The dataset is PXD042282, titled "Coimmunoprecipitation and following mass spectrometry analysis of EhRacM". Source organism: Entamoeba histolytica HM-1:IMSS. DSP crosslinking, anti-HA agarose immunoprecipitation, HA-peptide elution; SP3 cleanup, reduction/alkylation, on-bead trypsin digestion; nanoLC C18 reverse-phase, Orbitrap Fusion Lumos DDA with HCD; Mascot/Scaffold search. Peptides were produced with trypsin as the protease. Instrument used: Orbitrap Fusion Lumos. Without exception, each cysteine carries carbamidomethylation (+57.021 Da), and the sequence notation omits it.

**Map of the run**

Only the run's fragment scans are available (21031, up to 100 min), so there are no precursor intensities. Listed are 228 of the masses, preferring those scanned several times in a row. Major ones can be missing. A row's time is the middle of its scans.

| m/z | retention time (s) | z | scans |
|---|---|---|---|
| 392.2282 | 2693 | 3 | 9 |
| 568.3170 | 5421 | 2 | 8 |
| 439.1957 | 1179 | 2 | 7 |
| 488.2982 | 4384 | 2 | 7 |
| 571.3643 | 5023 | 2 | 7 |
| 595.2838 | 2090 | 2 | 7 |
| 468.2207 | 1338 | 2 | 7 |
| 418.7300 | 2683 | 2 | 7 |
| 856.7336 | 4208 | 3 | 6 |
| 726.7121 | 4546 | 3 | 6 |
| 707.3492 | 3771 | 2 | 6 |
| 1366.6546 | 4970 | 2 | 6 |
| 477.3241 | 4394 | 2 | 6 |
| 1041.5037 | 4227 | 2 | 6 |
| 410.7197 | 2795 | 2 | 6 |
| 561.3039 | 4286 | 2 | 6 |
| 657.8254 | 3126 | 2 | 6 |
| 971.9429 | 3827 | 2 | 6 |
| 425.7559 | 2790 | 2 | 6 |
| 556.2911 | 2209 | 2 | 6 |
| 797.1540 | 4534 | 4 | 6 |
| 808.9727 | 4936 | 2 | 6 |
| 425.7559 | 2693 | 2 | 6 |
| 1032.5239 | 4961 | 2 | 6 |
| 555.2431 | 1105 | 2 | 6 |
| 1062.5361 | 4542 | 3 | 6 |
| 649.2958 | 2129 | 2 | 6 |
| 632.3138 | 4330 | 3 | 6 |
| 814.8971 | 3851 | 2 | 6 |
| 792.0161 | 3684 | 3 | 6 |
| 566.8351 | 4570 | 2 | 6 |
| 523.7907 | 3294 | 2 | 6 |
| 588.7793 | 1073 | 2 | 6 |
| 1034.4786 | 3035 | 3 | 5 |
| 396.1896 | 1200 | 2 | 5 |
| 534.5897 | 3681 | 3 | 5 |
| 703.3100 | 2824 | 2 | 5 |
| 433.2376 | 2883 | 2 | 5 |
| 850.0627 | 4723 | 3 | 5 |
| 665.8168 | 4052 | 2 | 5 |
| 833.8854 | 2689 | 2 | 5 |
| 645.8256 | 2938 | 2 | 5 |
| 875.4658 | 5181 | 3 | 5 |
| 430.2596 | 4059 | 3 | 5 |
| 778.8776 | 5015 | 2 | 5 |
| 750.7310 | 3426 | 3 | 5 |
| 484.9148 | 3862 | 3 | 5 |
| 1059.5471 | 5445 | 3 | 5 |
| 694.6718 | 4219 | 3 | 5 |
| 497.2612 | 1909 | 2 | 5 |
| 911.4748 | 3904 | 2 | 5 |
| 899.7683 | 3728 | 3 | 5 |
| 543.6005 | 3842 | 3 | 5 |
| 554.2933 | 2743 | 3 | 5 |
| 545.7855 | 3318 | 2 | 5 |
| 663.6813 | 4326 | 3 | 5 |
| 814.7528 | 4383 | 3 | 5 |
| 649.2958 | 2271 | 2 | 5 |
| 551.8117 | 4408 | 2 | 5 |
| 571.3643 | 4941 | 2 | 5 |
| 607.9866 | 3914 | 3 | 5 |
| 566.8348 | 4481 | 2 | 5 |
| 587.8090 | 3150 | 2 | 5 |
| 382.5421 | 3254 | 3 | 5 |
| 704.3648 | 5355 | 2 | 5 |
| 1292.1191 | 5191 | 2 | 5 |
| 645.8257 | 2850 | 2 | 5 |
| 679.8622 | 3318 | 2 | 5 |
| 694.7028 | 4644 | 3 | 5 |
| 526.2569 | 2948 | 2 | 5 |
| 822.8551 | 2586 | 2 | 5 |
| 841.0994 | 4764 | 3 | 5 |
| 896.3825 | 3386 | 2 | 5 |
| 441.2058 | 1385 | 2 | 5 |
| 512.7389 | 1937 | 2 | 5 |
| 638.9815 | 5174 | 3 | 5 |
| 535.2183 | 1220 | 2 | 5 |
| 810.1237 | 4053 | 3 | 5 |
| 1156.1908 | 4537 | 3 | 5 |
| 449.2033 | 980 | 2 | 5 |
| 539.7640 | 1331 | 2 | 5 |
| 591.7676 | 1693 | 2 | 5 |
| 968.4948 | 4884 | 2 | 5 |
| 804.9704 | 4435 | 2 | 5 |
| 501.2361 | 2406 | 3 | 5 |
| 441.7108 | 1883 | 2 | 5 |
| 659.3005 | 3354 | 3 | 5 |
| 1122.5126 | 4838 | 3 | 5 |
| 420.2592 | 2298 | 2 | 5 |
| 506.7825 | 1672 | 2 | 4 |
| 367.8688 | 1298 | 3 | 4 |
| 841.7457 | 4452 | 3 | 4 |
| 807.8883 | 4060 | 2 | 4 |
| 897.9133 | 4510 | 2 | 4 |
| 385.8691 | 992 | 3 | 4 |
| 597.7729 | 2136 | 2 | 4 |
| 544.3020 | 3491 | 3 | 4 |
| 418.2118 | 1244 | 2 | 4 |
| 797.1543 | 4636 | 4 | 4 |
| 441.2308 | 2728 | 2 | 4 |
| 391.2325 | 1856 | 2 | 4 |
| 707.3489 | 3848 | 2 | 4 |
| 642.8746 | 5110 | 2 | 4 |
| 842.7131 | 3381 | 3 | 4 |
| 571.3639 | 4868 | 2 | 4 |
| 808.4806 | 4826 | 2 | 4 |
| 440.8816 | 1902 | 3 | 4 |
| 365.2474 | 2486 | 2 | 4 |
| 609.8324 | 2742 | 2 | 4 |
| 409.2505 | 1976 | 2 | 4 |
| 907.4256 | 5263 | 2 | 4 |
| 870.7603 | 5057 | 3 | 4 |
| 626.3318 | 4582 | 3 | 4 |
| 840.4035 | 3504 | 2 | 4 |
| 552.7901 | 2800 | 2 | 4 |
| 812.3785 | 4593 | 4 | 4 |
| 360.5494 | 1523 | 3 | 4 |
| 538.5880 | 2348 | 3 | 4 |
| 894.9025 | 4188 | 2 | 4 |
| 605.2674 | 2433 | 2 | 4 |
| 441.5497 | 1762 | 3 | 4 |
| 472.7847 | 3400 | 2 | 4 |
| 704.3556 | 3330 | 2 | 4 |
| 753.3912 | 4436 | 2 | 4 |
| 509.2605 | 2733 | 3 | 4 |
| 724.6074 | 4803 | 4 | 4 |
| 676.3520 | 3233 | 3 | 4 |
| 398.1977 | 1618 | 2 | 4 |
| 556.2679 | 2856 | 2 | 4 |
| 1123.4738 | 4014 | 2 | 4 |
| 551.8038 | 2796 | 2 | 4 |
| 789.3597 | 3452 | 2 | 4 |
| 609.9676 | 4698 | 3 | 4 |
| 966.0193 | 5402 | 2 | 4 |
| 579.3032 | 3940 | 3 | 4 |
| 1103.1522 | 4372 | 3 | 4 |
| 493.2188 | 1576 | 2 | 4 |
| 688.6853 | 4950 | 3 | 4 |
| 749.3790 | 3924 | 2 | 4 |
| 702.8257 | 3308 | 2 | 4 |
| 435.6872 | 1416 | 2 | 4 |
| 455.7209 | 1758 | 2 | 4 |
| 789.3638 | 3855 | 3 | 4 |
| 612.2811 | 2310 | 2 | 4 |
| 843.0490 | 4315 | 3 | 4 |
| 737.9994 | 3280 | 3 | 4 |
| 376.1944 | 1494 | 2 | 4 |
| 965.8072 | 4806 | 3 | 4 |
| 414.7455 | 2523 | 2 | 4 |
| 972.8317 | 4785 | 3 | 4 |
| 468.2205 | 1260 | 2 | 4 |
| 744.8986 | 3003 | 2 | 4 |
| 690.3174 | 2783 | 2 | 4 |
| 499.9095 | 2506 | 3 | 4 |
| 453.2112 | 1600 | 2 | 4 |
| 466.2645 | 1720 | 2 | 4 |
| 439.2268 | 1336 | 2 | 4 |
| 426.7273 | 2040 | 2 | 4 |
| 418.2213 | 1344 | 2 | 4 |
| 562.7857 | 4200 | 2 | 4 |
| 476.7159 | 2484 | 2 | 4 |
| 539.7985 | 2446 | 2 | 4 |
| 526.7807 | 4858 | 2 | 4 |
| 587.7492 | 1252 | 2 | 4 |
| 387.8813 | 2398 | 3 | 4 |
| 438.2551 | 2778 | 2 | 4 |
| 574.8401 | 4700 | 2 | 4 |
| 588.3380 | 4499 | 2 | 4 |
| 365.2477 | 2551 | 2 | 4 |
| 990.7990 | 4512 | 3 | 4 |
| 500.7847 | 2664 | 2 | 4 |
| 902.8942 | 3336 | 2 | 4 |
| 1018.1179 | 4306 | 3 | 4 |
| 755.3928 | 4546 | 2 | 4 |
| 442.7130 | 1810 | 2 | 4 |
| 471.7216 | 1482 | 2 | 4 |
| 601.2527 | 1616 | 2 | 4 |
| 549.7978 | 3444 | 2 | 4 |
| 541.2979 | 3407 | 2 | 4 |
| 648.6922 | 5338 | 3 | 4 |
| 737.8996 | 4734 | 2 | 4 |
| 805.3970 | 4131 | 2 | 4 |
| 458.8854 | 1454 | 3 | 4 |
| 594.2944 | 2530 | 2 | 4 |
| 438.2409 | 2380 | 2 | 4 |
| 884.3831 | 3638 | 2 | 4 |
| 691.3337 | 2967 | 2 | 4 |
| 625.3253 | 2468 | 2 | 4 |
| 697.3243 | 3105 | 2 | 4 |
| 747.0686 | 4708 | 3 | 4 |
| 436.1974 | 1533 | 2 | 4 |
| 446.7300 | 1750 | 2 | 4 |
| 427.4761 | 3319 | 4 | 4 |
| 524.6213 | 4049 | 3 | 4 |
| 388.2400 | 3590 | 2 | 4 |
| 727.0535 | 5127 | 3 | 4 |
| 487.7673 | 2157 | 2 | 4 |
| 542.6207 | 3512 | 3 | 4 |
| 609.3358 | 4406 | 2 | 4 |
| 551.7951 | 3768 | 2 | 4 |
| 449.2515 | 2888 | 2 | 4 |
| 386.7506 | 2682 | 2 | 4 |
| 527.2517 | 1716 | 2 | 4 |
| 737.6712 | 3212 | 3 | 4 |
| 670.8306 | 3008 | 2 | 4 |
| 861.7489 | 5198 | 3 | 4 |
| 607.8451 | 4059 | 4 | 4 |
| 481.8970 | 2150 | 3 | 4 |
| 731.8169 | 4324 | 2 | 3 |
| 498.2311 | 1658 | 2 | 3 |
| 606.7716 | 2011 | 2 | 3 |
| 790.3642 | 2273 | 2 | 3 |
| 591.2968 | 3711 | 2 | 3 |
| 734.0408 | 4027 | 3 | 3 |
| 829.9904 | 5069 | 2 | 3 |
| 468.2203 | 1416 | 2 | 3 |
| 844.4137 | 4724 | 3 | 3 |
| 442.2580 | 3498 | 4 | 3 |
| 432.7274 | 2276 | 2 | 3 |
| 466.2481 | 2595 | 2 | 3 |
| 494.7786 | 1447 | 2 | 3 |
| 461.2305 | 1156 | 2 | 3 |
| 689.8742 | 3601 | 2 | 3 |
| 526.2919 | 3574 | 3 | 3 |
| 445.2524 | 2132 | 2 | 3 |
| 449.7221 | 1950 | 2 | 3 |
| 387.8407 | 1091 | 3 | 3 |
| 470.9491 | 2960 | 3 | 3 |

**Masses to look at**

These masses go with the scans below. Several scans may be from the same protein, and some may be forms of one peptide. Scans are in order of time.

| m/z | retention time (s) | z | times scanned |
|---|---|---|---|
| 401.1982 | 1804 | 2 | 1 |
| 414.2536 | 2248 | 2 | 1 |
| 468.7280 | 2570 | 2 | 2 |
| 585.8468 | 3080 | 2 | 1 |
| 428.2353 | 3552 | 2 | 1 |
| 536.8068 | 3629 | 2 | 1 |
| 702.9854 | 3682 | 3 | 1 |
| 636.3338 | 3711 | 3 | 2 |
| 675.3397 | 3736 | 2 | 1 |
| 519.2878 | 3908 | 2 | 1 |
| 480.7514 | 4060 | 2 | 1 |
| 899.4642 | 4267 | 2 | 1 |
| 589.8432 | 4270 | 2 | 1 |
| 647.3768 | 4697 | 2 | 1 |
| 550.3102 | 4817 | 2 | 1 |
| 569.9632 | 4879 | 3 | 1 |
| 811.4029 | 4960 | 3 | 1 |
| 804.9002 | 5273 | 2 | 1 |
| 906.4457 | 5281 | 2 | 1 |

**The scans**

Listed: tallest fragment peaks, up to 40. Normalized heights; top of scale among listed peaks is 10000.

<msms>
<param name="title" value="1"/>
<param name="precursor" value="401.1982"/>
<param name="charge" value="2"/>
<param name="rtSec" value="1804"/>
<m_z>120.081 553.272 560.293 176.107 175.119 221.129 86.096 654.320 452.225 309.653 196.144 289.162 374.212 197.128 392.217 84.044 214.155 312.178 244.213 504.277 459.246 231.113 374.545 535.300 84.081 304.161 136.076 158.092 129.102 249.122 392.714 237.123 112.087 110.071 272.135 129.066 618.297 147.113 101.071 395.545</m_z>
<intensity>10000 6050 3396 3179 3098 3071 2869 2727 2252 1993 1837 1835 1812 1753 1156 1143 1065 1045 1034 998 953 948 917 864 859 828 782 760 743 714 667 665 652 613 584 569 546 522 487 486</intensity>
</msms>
Shortlist:
  FTTYGGR (confident, 99%)
Annotated peaks: 175.119 is y1 | 289.162 is y3 | 452.225 is y4 | 553.272 is y5 | 654.320 is y6 | 249.122 is b2 | 158.092 is y1-NH3 | 272.135 is y3-NH3 | 231.113 is b2-H2O | 221.129 is a2 | 112.087 is imm(R-NH3) | 120.081 is imm(F) | 136.076 is imm(Y)

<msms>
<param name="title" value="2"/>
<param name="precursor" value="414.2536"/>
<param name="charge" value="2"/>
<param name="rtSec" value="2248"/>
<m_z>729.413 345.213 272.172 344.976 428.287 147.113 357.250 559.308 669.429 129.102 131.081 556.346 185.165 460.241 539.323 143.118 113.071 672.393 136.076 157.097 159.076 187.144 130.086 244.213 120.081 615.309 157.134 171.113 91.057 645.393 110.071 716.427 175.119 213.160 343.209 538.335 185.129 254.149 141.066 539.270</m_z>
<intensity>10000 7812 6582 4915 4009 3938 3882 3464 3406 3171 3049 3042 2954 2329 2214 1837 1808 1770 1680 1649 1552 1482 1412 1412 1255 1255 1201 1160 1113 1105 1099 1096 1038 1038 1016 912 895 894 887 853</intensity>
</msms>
Shortlist:
  GTLQAPIK (confident, 99%)
Annotated peaks: 147.113 is y1 | 357.250 is y3 | 428.287 is y4 | 556.346 is y5 | 669.429 is y6 | 159.076 is b2 | 129.102 is y1-H2O | 130.086 is y1-NH3 | 539.323 is y5-NH3 | 141.066 is b2-H2O | 254.149 is b3-H2O | 131.081 is a2

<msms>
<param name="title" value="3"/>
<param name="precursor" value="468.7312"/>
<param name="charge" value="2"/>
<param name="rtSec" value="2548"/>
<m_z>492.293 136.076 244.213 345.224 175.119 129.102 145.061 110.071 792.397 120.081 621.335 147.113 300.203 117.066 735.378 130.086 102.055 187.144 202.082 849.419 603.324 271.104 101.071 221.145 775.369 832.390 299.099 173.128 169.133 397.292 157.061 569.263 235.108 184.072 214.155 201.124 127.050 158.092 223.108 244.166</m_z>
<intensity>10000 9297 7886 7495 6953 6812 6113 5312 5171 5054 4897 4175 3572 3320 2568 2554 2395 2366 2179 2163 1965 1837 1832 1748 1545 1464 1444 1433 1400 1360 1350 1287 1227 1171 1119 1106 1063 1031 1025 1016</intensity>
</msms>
Shortlist:
  SGGNEFGLR (confident, 99%)
Annotated peaks: 175.119 is y1 | 345.224 is y3 | 492.293 is y4 | 621.335 is y5 | 735.378 is y6 | 792.397 is y7 | 849.419 is y8 | 145.061 is b2 | 202.082 is b3 | 158.092 is y1-NH3 | 603.324 is y5-H2O | 775.369 is y7-NH3 | 832.390 is y8-NH3 | 127.050 is b2-H2O | 184.072 is b3-H2O | 299.099 is b4-NH3 | 117.066 is a2 | 102.055 is imm(E) | 120.081 is imm(F)

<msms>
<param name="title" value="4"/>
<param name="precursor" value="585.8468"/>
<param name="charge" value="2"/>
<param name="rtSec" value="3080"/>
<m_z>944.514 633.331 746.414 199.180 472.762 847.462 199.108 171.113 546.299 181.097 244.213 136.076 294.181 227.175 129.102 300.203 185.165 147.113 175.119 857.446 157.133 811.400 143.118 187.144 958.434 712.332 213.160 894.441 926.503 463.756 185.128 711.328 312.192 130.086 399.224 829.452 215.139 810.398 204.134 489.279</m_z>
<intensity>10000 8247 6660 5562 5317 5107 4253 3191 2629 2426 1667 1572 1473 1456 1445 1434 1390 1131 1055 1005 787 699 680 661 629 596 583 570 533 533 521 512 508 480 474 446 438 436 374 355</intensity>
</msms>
Shortlist:
  IIPTISGTVNR (confident, 99%)
Annotated peaks: 175.119 is y1 | 489.279 is y4 | 546.299 is y5 | 633.331 is y6 | 746.414 is y7 | 847.462 is y8 | 944.514 is y9 | 472.762 is y9^2 | 227.175 is b2 | 829.452 is y8-H2O | 926.503 is y9-H2O | 463.756 is y9-H2O^2 | 199.180 is a2 | 171.113 is int(PT-CO) | 181.097 is int(PT-H2O) | 187.144 is int(TI-CO) | 199.108 is int(PT) | 215.139 is int(TI) | 294.181 is int(IPT-H2O) | 312.192 is int(IPT) | 399.224 is int(PTIS)

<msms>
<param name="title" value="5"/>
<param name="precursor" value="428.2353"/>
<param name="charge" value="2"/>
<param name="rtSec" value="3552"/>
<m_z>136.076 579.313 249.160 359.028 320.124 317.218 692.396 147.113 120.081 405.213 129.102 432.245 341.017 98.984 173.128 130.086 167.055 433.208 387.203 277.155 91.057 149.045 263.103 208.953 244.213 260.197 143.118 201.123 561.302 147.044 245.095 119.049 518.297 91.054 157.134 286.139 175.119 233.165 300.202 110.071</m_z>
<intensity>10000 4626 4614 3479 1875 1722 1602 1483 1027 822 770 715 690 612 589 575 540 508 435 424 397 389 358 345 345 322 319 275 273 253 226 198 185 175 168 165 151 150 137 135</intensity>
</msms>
Shortlist:
  YIFDGIK (confident, 99%)
Annotated peaks: 147.113 is y1 | 260.197 is y2 | 317.218 is y3 | 432.245 is y4 | 579.313 is y5 | 692.396 is y6 | 277.155 is b2 | 129.102 is y1-H2O | 130.086 is y1-NH3 | 561.302 is y5-H2O | 249.160 is a2 | 263.103 is int(FD) | 286.139 is int(DGI) | 320.124 is int(FDG) | 433.208 is int(IFDG) | 120.081 is imm(F) | 136.076 is imm(Y)

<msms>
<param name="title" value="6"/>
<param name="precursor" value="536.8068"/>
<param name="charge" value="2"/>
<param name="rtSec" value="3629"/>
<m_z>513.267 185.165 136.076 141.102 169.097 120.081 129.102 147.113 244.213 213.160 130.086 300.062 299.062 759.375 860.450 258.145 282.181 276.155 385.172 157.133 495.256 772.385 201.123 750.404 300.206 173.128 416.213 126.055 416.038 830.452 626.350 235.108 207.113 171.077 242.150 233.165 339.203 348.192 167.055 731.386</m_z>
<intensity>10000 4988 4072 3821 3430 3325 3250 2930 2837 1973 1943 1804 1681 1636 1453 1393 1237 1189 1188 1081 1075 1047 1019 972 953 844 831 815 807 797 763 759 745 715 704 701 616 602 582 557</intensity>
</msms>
Shortlist:
  VLSFIPPDGK (confident, 99%)
Annotated peaks: 147.113 is y1 | 416.213 is y4 | 513.267 is y5 | 626.350 is y6 | 860.450 is y8 | 213.160 is b2 | 129.102 is y1-H2O | 130.086 is y1-NH3 | 495.256 is y5-H2O | 282.181 is b3-H2O | 185.165 is a2 | 173.128 is int(LS-CO) | 201.123 is int(LS) | 207.113 is int(SF-CO) | 235.108 is int(SF) | 348.192 is int(LSF) | 120.081 is imm(F)

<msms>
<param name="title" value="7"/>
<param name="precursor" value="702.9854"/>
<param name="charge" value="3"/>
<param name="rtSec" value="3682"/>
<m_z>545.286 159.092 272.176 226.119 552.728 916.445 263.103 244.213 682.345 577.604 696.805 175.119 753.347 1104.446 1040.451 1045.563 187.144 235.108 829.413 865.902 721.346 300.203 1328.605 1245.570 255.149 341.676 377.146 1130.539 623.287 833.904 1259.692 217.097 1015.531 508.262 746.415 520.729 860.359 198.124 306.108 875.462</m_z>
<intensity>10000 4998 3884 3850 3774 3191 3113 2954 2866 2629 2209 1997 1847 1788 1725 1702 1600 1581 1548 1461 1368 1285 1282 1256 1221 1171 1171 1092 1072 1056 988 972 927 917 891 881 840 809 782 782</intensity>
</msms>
Shortlist:
  FDNPQIM(ox)DDVSFHPCIR (confident, 99%)
Annotated peaks: 175.119 is y1 | 545.286 is y4 | 682.345 is y5 | 341.676 is y5^2 | 829.413 is y6 | 916.445 is y7 | 508.262 is y8^2 | 1130.539 is y9 | 1245.570 is y10 | 623.287 is y10^2 | 696.805 is y11^2 | 753.347 is y12^2 | 865.902 is y14^2 | 577.604 is y14^3 | 263.103 is b2 | 377.146 is b3 | 1328.605 is y11-CH4SO | 721.346 is y12-CH4SO^2 | 833.904 is y14-CH4SO^2 | 235.108 is a2 | 198.124 is int(PQ-CO) | 226.119 is int(PQ)

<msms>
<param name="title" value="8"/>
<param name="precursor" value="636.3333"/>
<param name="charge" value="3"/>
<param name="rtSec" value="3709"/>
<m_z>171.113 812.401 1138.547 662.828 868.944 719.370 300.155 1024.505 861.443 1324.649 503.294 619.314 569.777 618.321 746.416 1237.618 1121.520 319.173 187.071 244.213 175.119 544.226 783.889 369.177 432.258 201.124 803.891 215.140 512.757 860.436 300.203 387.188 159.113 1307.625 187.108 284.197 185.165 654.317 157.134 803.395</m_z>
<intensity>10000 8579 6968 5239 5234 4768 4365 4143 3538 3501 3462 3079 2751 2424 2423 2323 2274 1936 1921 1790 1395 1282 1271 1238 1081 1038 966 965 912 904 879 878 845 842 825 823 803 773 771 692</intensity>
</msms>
Shortlist:
  AVLGELSVNYDKDALGSR (confident, 99%)
Annotated peaks: 175.119 is y1 | 319.173 is y3 | 432.258 is y4 | 503.294 is y5 | 618.321 is y6 | 746.416 is y7 | 861.443 is y8 | 1024.505 is y9 | 512.757 is y9^2 | 1138.547 is y10 | 569.777 is y10^2 | 1237.618 is y11 | 619.314 is y11^2 | 1324.649 is y12 | 662.828 is y12^2 | 719.370 is y13^2 | 783.889 is y14^2 | 812.401 is y15^2 | 868.944 is y16^2 | 171.113 is b2 | 284.197 is b3 | 1121.520 is y10-NH3 | 1307.625 is y12-NH3 | 654.317 is y12-NH3^2 | 803.395 is y15-H2O^2 | 803.891 is y15-NH3^2 | 860.436 is y16-NH3^2 | 159.113 is int(SV-CO) | 187.071 is int(GE) | 187.108 is int(SV) | 201.124 is int(LS) | 300.155 is int(LGE) | 387.188 is int(GELS)

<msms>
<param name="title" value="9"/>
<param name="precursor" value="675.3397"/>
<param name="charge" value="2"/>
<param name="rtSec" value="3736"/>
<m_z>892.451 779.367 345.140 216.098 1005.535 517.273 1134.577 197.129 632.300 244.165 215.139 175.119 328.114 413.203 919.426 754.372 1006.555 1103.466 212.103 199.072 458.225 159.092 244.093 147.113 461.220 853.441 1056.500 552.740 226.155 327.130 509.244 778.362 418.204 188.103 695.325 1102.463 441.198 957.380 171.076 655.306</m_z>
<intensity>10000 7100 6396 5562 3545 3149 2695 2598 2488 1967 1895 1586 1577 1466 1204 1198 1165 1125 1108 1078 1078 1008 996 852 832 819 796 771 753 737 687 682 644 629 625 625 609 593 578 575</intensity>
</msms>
Shortlist:
  TNEILFDVNER (confident, 99%)
Annotated peaks: 175.119 is y1 | 418.204 is y3 | 517.273 is y4 | 632.300 is y5 | 779.367 is y6 | 892.451 is y7 | 1005.535 is y8 | 1134.577 is y9 | 216.098 is b2 | 345.140 is b3 | 458.225 is b4 | 199.072 is b2-NH3 | 327.130 is b3-H2O | 328.114 is b3-NH3 | 441.198 is b4-NH3 | 188.103 is a2 | 244.093 is int(NE)
Further peaks fit a co-eluting peptide: EGPKENVVVIDM(ox)WYGNR (3+), giving 509.244 is y4 | 655.306 is b6 | 695.325 is y5 | 754.372 is b7 | 853.441 is b8

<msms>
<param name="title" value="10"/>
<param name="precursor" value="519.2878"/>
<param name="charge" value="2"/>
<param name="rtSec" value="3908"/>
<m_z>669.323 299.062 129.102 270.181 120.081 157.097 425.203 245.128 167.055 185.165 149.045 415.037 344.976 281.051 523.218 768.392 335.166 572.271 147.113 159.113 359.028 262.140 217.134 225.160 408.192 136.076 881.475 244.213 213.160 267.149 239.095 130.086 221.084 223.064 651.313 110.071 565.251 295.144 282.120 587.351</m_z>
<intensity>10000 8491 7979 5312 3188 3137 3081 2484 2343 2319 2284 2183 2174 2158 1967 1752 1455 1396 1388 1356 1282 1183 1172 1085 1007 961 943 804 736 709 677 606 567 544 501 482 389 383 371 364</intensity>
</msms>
Shortlist:
  GVLVPFYDK (confident, 99%)
Annotated peaks: 147.113 is y1 | 262.140 is y2 | 425.203 is y3 | 572.271 is y4 | 669.323 is y5 | 335.166 is y5^2 | 768.392 is y6 | 881.475 is y7 | 157.097 is b2 | 270.181 is b3 | 130.086 is y1-NH3 | 651.313 is y5-H2O | 129.102 is a2 | 185.165 is int(VL-CO) | 213.160 is int(VL) | 217.134 is int(PF-CO) | 245.128 is int(PF) | 408.192 is int(PFY) | 523.218 is int(PFYD) | 120.081 is imm(F) | 136.076 is imm(Y)

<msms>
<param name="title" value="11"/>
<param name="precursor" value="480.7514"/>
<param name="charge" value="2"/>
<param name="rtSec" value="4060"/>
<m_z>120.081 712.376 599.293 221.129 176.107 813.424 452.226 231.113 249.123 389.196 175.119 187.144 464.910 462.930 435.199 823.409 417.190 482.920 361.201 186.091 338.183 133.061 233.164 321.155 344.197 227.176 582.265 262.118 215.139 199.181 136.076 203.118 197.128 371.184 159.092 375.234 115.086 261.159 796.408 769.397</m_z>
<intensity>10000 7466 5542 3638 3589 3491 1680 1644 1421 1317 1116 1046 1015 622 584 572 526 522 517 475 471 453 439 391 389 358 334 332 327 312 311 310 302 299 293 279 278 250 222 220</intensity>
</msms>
Shortlist:
  FTLFNYR (confident, 99%)
Annotated peaks: 175.119 is y1 | 338.183 is y2 | 452.226 is y3 | 599.293 is y4 | 712.376 is y5 | 813.424 is y6 | 249.123 is b2 | 321.155 is y2-NH3 | 435.199 is y3-NH3 | 582.265 is y4-NH3 | 231.113 is b2-H2O | 344.197 is b3-H2O | 221.129 is a2 | 187.144 is int(TL-CO) | 197.128 is int(TL-H2O) | 215.139 is int(TL) | 233.164 is int(LF-CO) | 261.159 is int(LF) | 262.118 is int(FN) | 120.081 is imm(F) | 136.076 is imm(Y)

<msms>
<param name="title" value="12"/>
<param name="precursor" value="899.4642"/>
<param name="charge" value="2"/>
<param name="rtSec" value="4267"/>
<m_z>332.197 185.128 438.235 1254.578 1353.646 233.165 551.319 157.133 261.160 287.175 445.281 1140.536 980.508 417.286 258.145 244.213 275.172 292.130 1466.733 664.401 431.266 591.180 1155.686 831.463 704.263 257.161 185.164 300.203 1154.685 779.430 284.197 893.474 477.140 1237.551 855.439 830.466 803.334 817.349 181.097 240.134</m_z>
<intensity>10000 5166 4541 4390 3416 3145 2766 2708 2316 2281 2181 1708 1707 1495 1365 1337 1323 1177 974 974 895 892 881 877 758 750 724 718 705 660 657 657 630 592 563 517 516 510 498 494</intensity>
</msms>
Shortlist:
  ALFIVNCSNDIIYQK (confident, 99%)
Annotated peaks: 275.172 is y2 | 438.235 is y3 | 551.319 is y4 | 664.401 is y5 | 779.430 is y6 | 893.474 is y7 | 980.508 is y8 | 1140.536 is y9 | 1254.578 is y10 | 1353.646 is y11 | 1466.733 is y12 | 185.128 is b2 | 332.197 is b3 | 445.281 is b4 | 257.161 is y2-H2O | 258.145 is y2-NH3 | 1237.551 is y10-NH3 | 855.439 is y14-NH3^2 | 157.133 is a2 | 417.286 is a4 | 233.165 is int(LF-CO) | 261.160 is int(LF) | 292.130 is int(YQ) | 477.140 is int(CSND)

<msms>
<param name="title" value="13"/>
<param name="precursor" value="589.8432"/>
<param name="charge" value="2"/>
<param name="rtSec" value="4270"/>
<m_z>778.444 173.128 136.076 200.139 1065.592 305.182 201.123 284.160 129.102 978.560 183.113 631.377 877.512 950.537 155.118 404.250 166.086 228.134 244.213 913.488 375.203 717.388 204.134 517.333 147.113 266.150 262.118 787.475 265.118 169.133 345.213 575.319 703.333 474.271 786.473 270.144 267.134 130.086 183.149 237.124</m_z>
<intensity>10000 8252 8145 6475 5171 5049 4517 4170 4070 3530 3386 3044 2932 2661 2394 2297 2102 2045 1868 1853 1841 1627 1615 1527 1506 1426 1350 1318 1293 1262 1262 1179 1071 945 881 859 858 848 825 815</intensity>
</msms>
Shortlist:
  ISTVFNLVTGK (confident, 99%)
Annotated peaks: 147.113 is y1 | 204.134 is y2 | 305.182 is y3 | 404.250 is y4 | 517.333 is y5 | 631.377 is y6 | 778.444 is y7 | 877.512 is y8 | 978.560 is y9 | 1065.592 is y10 | 201.123 is b2 | 129.102 is y1-H2O | 130.086 is y1-NH3 | 183.113 is b2-H2O | 284.160 is b3-H2O | 173.128 is a2 | 200.139 is int(NL-CO) | 228.134 is int(NL) | 262.118 is int(FN) | 375.203 is int(FNL) | 474.271 is int(VFNL)

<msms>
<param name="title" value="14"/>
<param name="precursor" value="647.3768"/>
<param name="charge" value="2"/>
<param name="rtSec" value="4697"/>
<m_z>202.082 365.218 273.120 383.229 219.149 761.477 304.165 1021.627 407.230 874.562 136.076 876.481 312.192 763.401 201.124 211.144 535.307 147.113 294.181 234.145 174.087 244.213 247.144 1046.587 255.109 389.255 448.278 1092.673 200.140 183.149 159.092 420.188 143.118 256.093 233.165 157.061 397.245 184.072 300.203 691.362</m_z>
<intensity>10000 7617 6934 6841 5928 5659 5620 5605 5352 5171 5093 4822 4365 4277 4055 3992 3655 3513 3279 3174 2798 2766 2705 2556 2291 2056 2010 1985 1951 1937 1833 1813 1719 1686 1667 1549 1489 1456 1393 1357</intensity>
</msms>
Shortlist:
  NSAFLLLSTISK (confident, 99%)
Annotated peaks: 147.113 is y1 | 234.145 is y2 | 448.278 is y4 | 535.307 is y5 | 761.477 is y7 | 874.562 is y8 | 1021.627 is y9 | 1092.673 is y10 | 202.082 is b2 | 273.120 is b3 | 420.188 is b4 | 184.072 is b2-H2O | 255.109 is b3-H2O | 256.093 is b3-NH3 | 174.087 is a2 | 201.124 is int(LS)
Further peaks fit a co-eluting peptide: VFGIIGAIDPYK (2+), giving 247.144 is b2 | 304.165 is b3 | 407.230 is y3 | 763.401 is y7 | 876.481 is y8 | 1046.587 is y10

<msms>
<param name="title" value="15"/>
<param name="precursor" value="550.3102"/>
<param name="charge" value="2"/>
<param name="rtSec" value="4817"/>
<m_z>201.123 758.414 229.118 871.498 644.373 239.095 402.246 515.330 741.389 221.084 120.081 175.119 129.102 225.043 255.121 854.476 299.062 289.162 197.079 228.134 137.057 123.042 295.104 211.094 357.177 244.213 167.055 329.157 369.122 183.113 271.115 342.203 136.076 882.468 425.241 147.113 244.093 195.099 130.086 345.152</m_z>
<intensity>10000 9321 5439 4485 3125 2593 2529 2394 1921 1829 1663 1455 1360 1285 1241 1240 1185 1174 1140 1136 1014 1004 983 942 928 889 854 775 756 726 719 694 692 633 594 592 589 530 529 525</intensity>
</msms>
Shortlist:
  DLLNEILNR (confident, 99%)
Annotated peaks: 175.119 is y1 | 289.162 is y2 | 402.246 is y3 | 515.330 is y4 | 644.373 is y5 | 758.414 is y6 | 871.498 is y7 | 229.118 is b2 | 342.203 is b3 | 741.389 is y6-NH3 | 854.476 is y7-NH3 | 201.123 is a2 | 228.134 is int(LN) | 244.093 is int(NE) | 357.177 is int(LNE)

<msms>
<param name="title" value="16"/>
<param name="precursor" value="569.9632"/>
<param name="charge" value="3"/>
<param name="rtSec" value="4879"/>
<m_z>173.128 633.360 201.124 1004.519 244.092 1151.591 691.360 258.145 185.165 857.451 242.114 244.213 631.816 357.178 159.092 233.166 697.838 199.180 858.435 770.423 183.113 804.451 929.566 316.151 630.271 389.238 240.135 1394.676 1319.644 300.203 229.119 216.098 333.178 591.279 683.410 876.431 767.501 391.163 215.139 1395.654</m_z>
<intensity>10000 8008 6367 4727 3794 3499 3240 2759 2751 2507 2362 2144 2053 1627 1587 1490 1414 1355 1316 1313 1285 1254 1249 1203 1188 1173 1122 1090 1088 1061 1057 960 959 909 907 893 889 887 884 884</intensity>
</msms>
Shortlist:
  ISLDQFFSHPFIEK (confident, 99%)
Annotated peaks: 389.238 is y3 | 633.360 is y5 | 770.423 is y6 | 857.451 is y7 | 1004.519 is y8 | 1151.591 is y9 | 1394.676 is y11 | 697.838 is y11^2 | 201.124 is b2 | 1319.644 is b11 | 258.145 is y2-H2O | 631.816 is y10-NH3^2 | 183.113 is b2-H2O | 173.128 is a2 | 216.098 is int(DQ-CO) | 229.119 is int(LD) | 244.092 is int(DQ) | 316.151 is int(SLD) | 357.178 is int(LDQ) | 391.163 is int(DQF)

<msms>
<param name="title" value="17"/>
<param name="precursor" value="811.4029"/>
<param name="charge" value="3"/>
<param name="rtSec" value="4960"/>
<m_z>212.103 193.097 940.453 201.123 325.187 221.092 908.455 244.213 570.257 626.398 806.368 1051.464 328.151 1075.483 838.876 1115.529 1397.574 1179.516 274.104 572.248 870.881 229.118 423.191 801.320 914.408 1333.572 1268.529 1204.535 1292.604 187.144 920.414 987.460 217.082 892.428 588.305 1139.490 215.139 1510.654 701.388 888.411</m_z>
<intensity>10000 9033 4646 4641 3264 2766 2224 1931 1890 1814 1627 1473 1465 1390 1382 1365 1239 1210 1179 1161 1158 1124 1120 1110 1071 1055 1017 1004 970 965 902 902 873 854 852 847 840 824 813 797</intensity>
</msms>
Shortlist:
  DIPNLPTELFIQHINDSM(ox)YR (probable, 90%)
Annotated peaks: 572.248 is y4 | 801.320 is y6 | 914.408 is y7 | 1051.464 is y8 | 1179.516 is y9 | 1292.604 is y10 | 940.453 is y15^2 | 229.118 is b2 | 987.460 is y8-CH4SO | 1115.529 is y9-CH4SO | 908.455 is y15-CH4SO^2 | 423.191 is b4-NH3 | 201.123 is a2 | 325.187 is int(IPN) | 328.151 is int(PTE) | 588.305 is int(PTELF) | 701.388 is int(PTELFI)
Further peaks fit a co-eluting peptide: GYTDGTVETLEEDAM(ox)HVFM(ox)EK (3+), giving 221.092 is b2 | 570.257 is y4 | 1139.490 is y9 | 1268.529 is y10 | 1397.574 is y11 | 1510.654 is y12

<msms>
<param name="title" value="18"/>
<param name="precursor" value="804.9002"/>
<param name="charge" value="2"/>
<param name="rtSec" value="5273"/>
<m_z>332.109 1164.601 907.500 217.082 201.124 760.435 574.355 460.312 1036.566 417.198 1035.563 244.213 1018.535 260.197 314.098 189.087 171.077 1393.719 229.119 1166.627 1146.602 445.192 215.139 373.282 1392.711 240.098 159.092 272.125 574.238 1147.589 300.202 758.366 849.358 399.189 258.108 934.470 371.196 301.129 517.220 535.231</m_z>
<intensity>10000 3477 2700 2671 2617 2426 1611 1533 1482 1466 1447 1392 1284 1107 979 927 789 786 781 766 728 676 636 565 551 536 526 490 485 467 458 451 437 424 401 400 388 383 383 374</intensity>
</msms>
Shortlist:
  TDDIEQFWNSIIK (confident, 99%)
Annotated peaks: 260.197 is y2 | 373.282 is y3 | 460.312 is y4 | 574.355 is y5 | 760.435 is y6 | 907.500 is y7 | 1035.563 is y8 | 1164.601 is y9 | 1392.711 is y11 | 217.082 is b2 | 332.109 is b3 | 445.192 is b4 | 574.238 is b5 | 849.358 is b7 | 1018.535 is y8-NH3 | 1146.602 is y9-H2O | 1147.589 is y9-NH3 | 314.098 is b3-H2O | 189.087 is a2 | 417.198 is a4 | 201.124 is int(SI) | 229.119 is int(DI) | 240.098 is int(EQ-H2O) | 258.108 is int(EQ) | 301.129 is int(WN) | 535.231 is int(FWNS) | 159.092 is imm(W) | 1036.566 is y8 iso1 | 1393.719 is y11 iso1

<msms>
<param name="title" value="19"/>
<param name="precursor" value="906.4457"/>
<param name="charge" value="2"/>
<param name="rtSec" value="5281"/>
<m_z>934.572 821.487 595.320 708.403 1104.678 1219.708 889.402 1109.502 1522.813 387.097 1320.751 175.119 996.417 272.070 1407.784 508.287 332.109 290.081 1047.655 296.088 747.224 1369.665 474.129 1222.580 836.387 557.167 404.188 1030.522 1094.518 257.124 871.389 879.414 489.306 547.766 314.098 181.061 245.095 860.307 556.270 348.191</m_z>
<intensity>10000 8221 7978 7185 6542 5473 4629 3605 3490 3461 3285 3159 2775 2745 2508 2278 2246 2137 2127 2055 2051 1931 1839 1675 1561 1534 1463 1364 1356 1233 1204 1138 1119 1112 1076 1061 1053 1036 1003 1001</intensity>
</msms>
Shortlist:
  ECDSTDGLLLLSSFVR (confident, 99%)
Annotated peaks: 175.119 is y1 | 508.287 is y4 | 595.320 is y5 | 708.403 is y6 | 821.487 is y7 | 934.572 is y8 | 1047.655 is y9 | 1104.678 is y10 | 1219.708 is y11 | 1320.751 is y12 | 1407.784 is y13 | 1522.813 is y14 | 290.081 is b2 | 272.070 is b2-H2O | 387.097 is b3-H2O | 474.129 is b4-H2O | 747.224 is b7-H2O | 860.307 is b8-H2O

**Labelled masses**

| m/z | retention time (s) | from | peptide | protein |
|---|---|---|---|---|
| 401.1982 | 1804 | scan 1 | FTTYGGR | Clathrin-adaptor medium chain, putative (A0A8U0WPK8) |
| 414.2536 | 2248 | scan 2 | GTLQAPIK | Clathrin-adaptor medium chain, putative (A0A8U0WPK8) |
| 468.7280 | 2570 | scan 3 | SGGNEFGLR | Nucleoporin (C4M876) |
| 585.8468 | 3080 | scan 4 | IIPTISGTVNR | Clathrin-adaptor medium chain, putative (A0A8U0WPK8) |
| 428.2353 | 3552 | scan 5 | YIFDGIK | Clathrin-adaptor medium chain, putative (A0A8U0WPK8) |
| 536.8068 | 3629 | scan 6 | VLSFIPPDGK | Clathrin-adaptor medium chain, putative (A0A8U0WPK8) |
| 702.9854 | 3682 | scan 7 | FDNPQIM(ox)DDVSFHPCIR | Clathrin-adaptor medium chain, putative (A0A8U0WPK8) |
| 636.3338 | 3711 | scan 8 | AVLGELSVNYDKDALGSR | Clathrin-adaptor medium chain, putative (A0A8U0WPK8) |
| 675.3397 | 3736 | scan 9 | TNEILFDVNER | Clathrin-adaptor medium chain, putative (A0A8U0WPK8) |
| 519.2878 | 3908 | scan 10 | GVLVPFYDK | Clathrin-adaptor medium chain, putative (A0A8U0WPK8) |
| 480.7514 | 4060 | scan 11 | FTLFNYR | Clathrin-adaptor medium chain, putative (A0A8U0WPK8) |
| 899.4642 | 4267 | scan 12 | ALFIVNCSNDIIYQK | Clathrin-adaptor medium chain, putative (A0A8U0WPK8) |
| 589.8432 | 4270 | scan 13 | ISTVFNLVTGK | Clathrin-adaptor medium chain, putative (A0A8U0WPK8) |
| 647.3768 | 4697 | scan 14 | NSAFLLLSTISK | Nucleoporin (C4M876) |
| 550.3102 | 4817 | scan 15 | DLLNEILNR | Nucleoporin (C4M876) |
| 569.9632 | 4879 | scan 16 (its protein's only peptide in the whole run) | ISLDQFFSHPFIEK | Protein kinase domain containing protein (C4M7W0) (rests on one peptide) |
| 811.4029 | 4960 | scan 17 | DIPNLPTELFIQHINDSM(ox)YR | Nucleoporin (C4M876) |
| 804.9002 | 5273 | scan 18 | TDDIEQFWNSIIK | Nucleoporin (C4M876) |
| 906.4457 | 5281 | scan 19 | ECDSTDGLLLLSSFVR | Nucleoporin (C4M876) |

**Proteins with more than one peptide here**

- Scans 1, 2, 4, 5, 6, 7, 8, 9, 10, 11, 12 and 13: 12 peptides of Clathrin-adaptor medium chain, putative (EHI_099240, A0A8U0WPK8). These scans cover residues 4-18, 27-35, 152-169, 182-203, 229-245, 254-270, 273-280, 340-346, 360-370 and 415-421 of its 426 residues.
- Scans 3, 14, 15, 17, 18 and 19: 6 peptides of Nucleoporin (EHI_098830, C4M876). These scans cover residues 213-221, 232-243, 554-566, 582-597, 685-704 and 849-857 of its 1416 residues.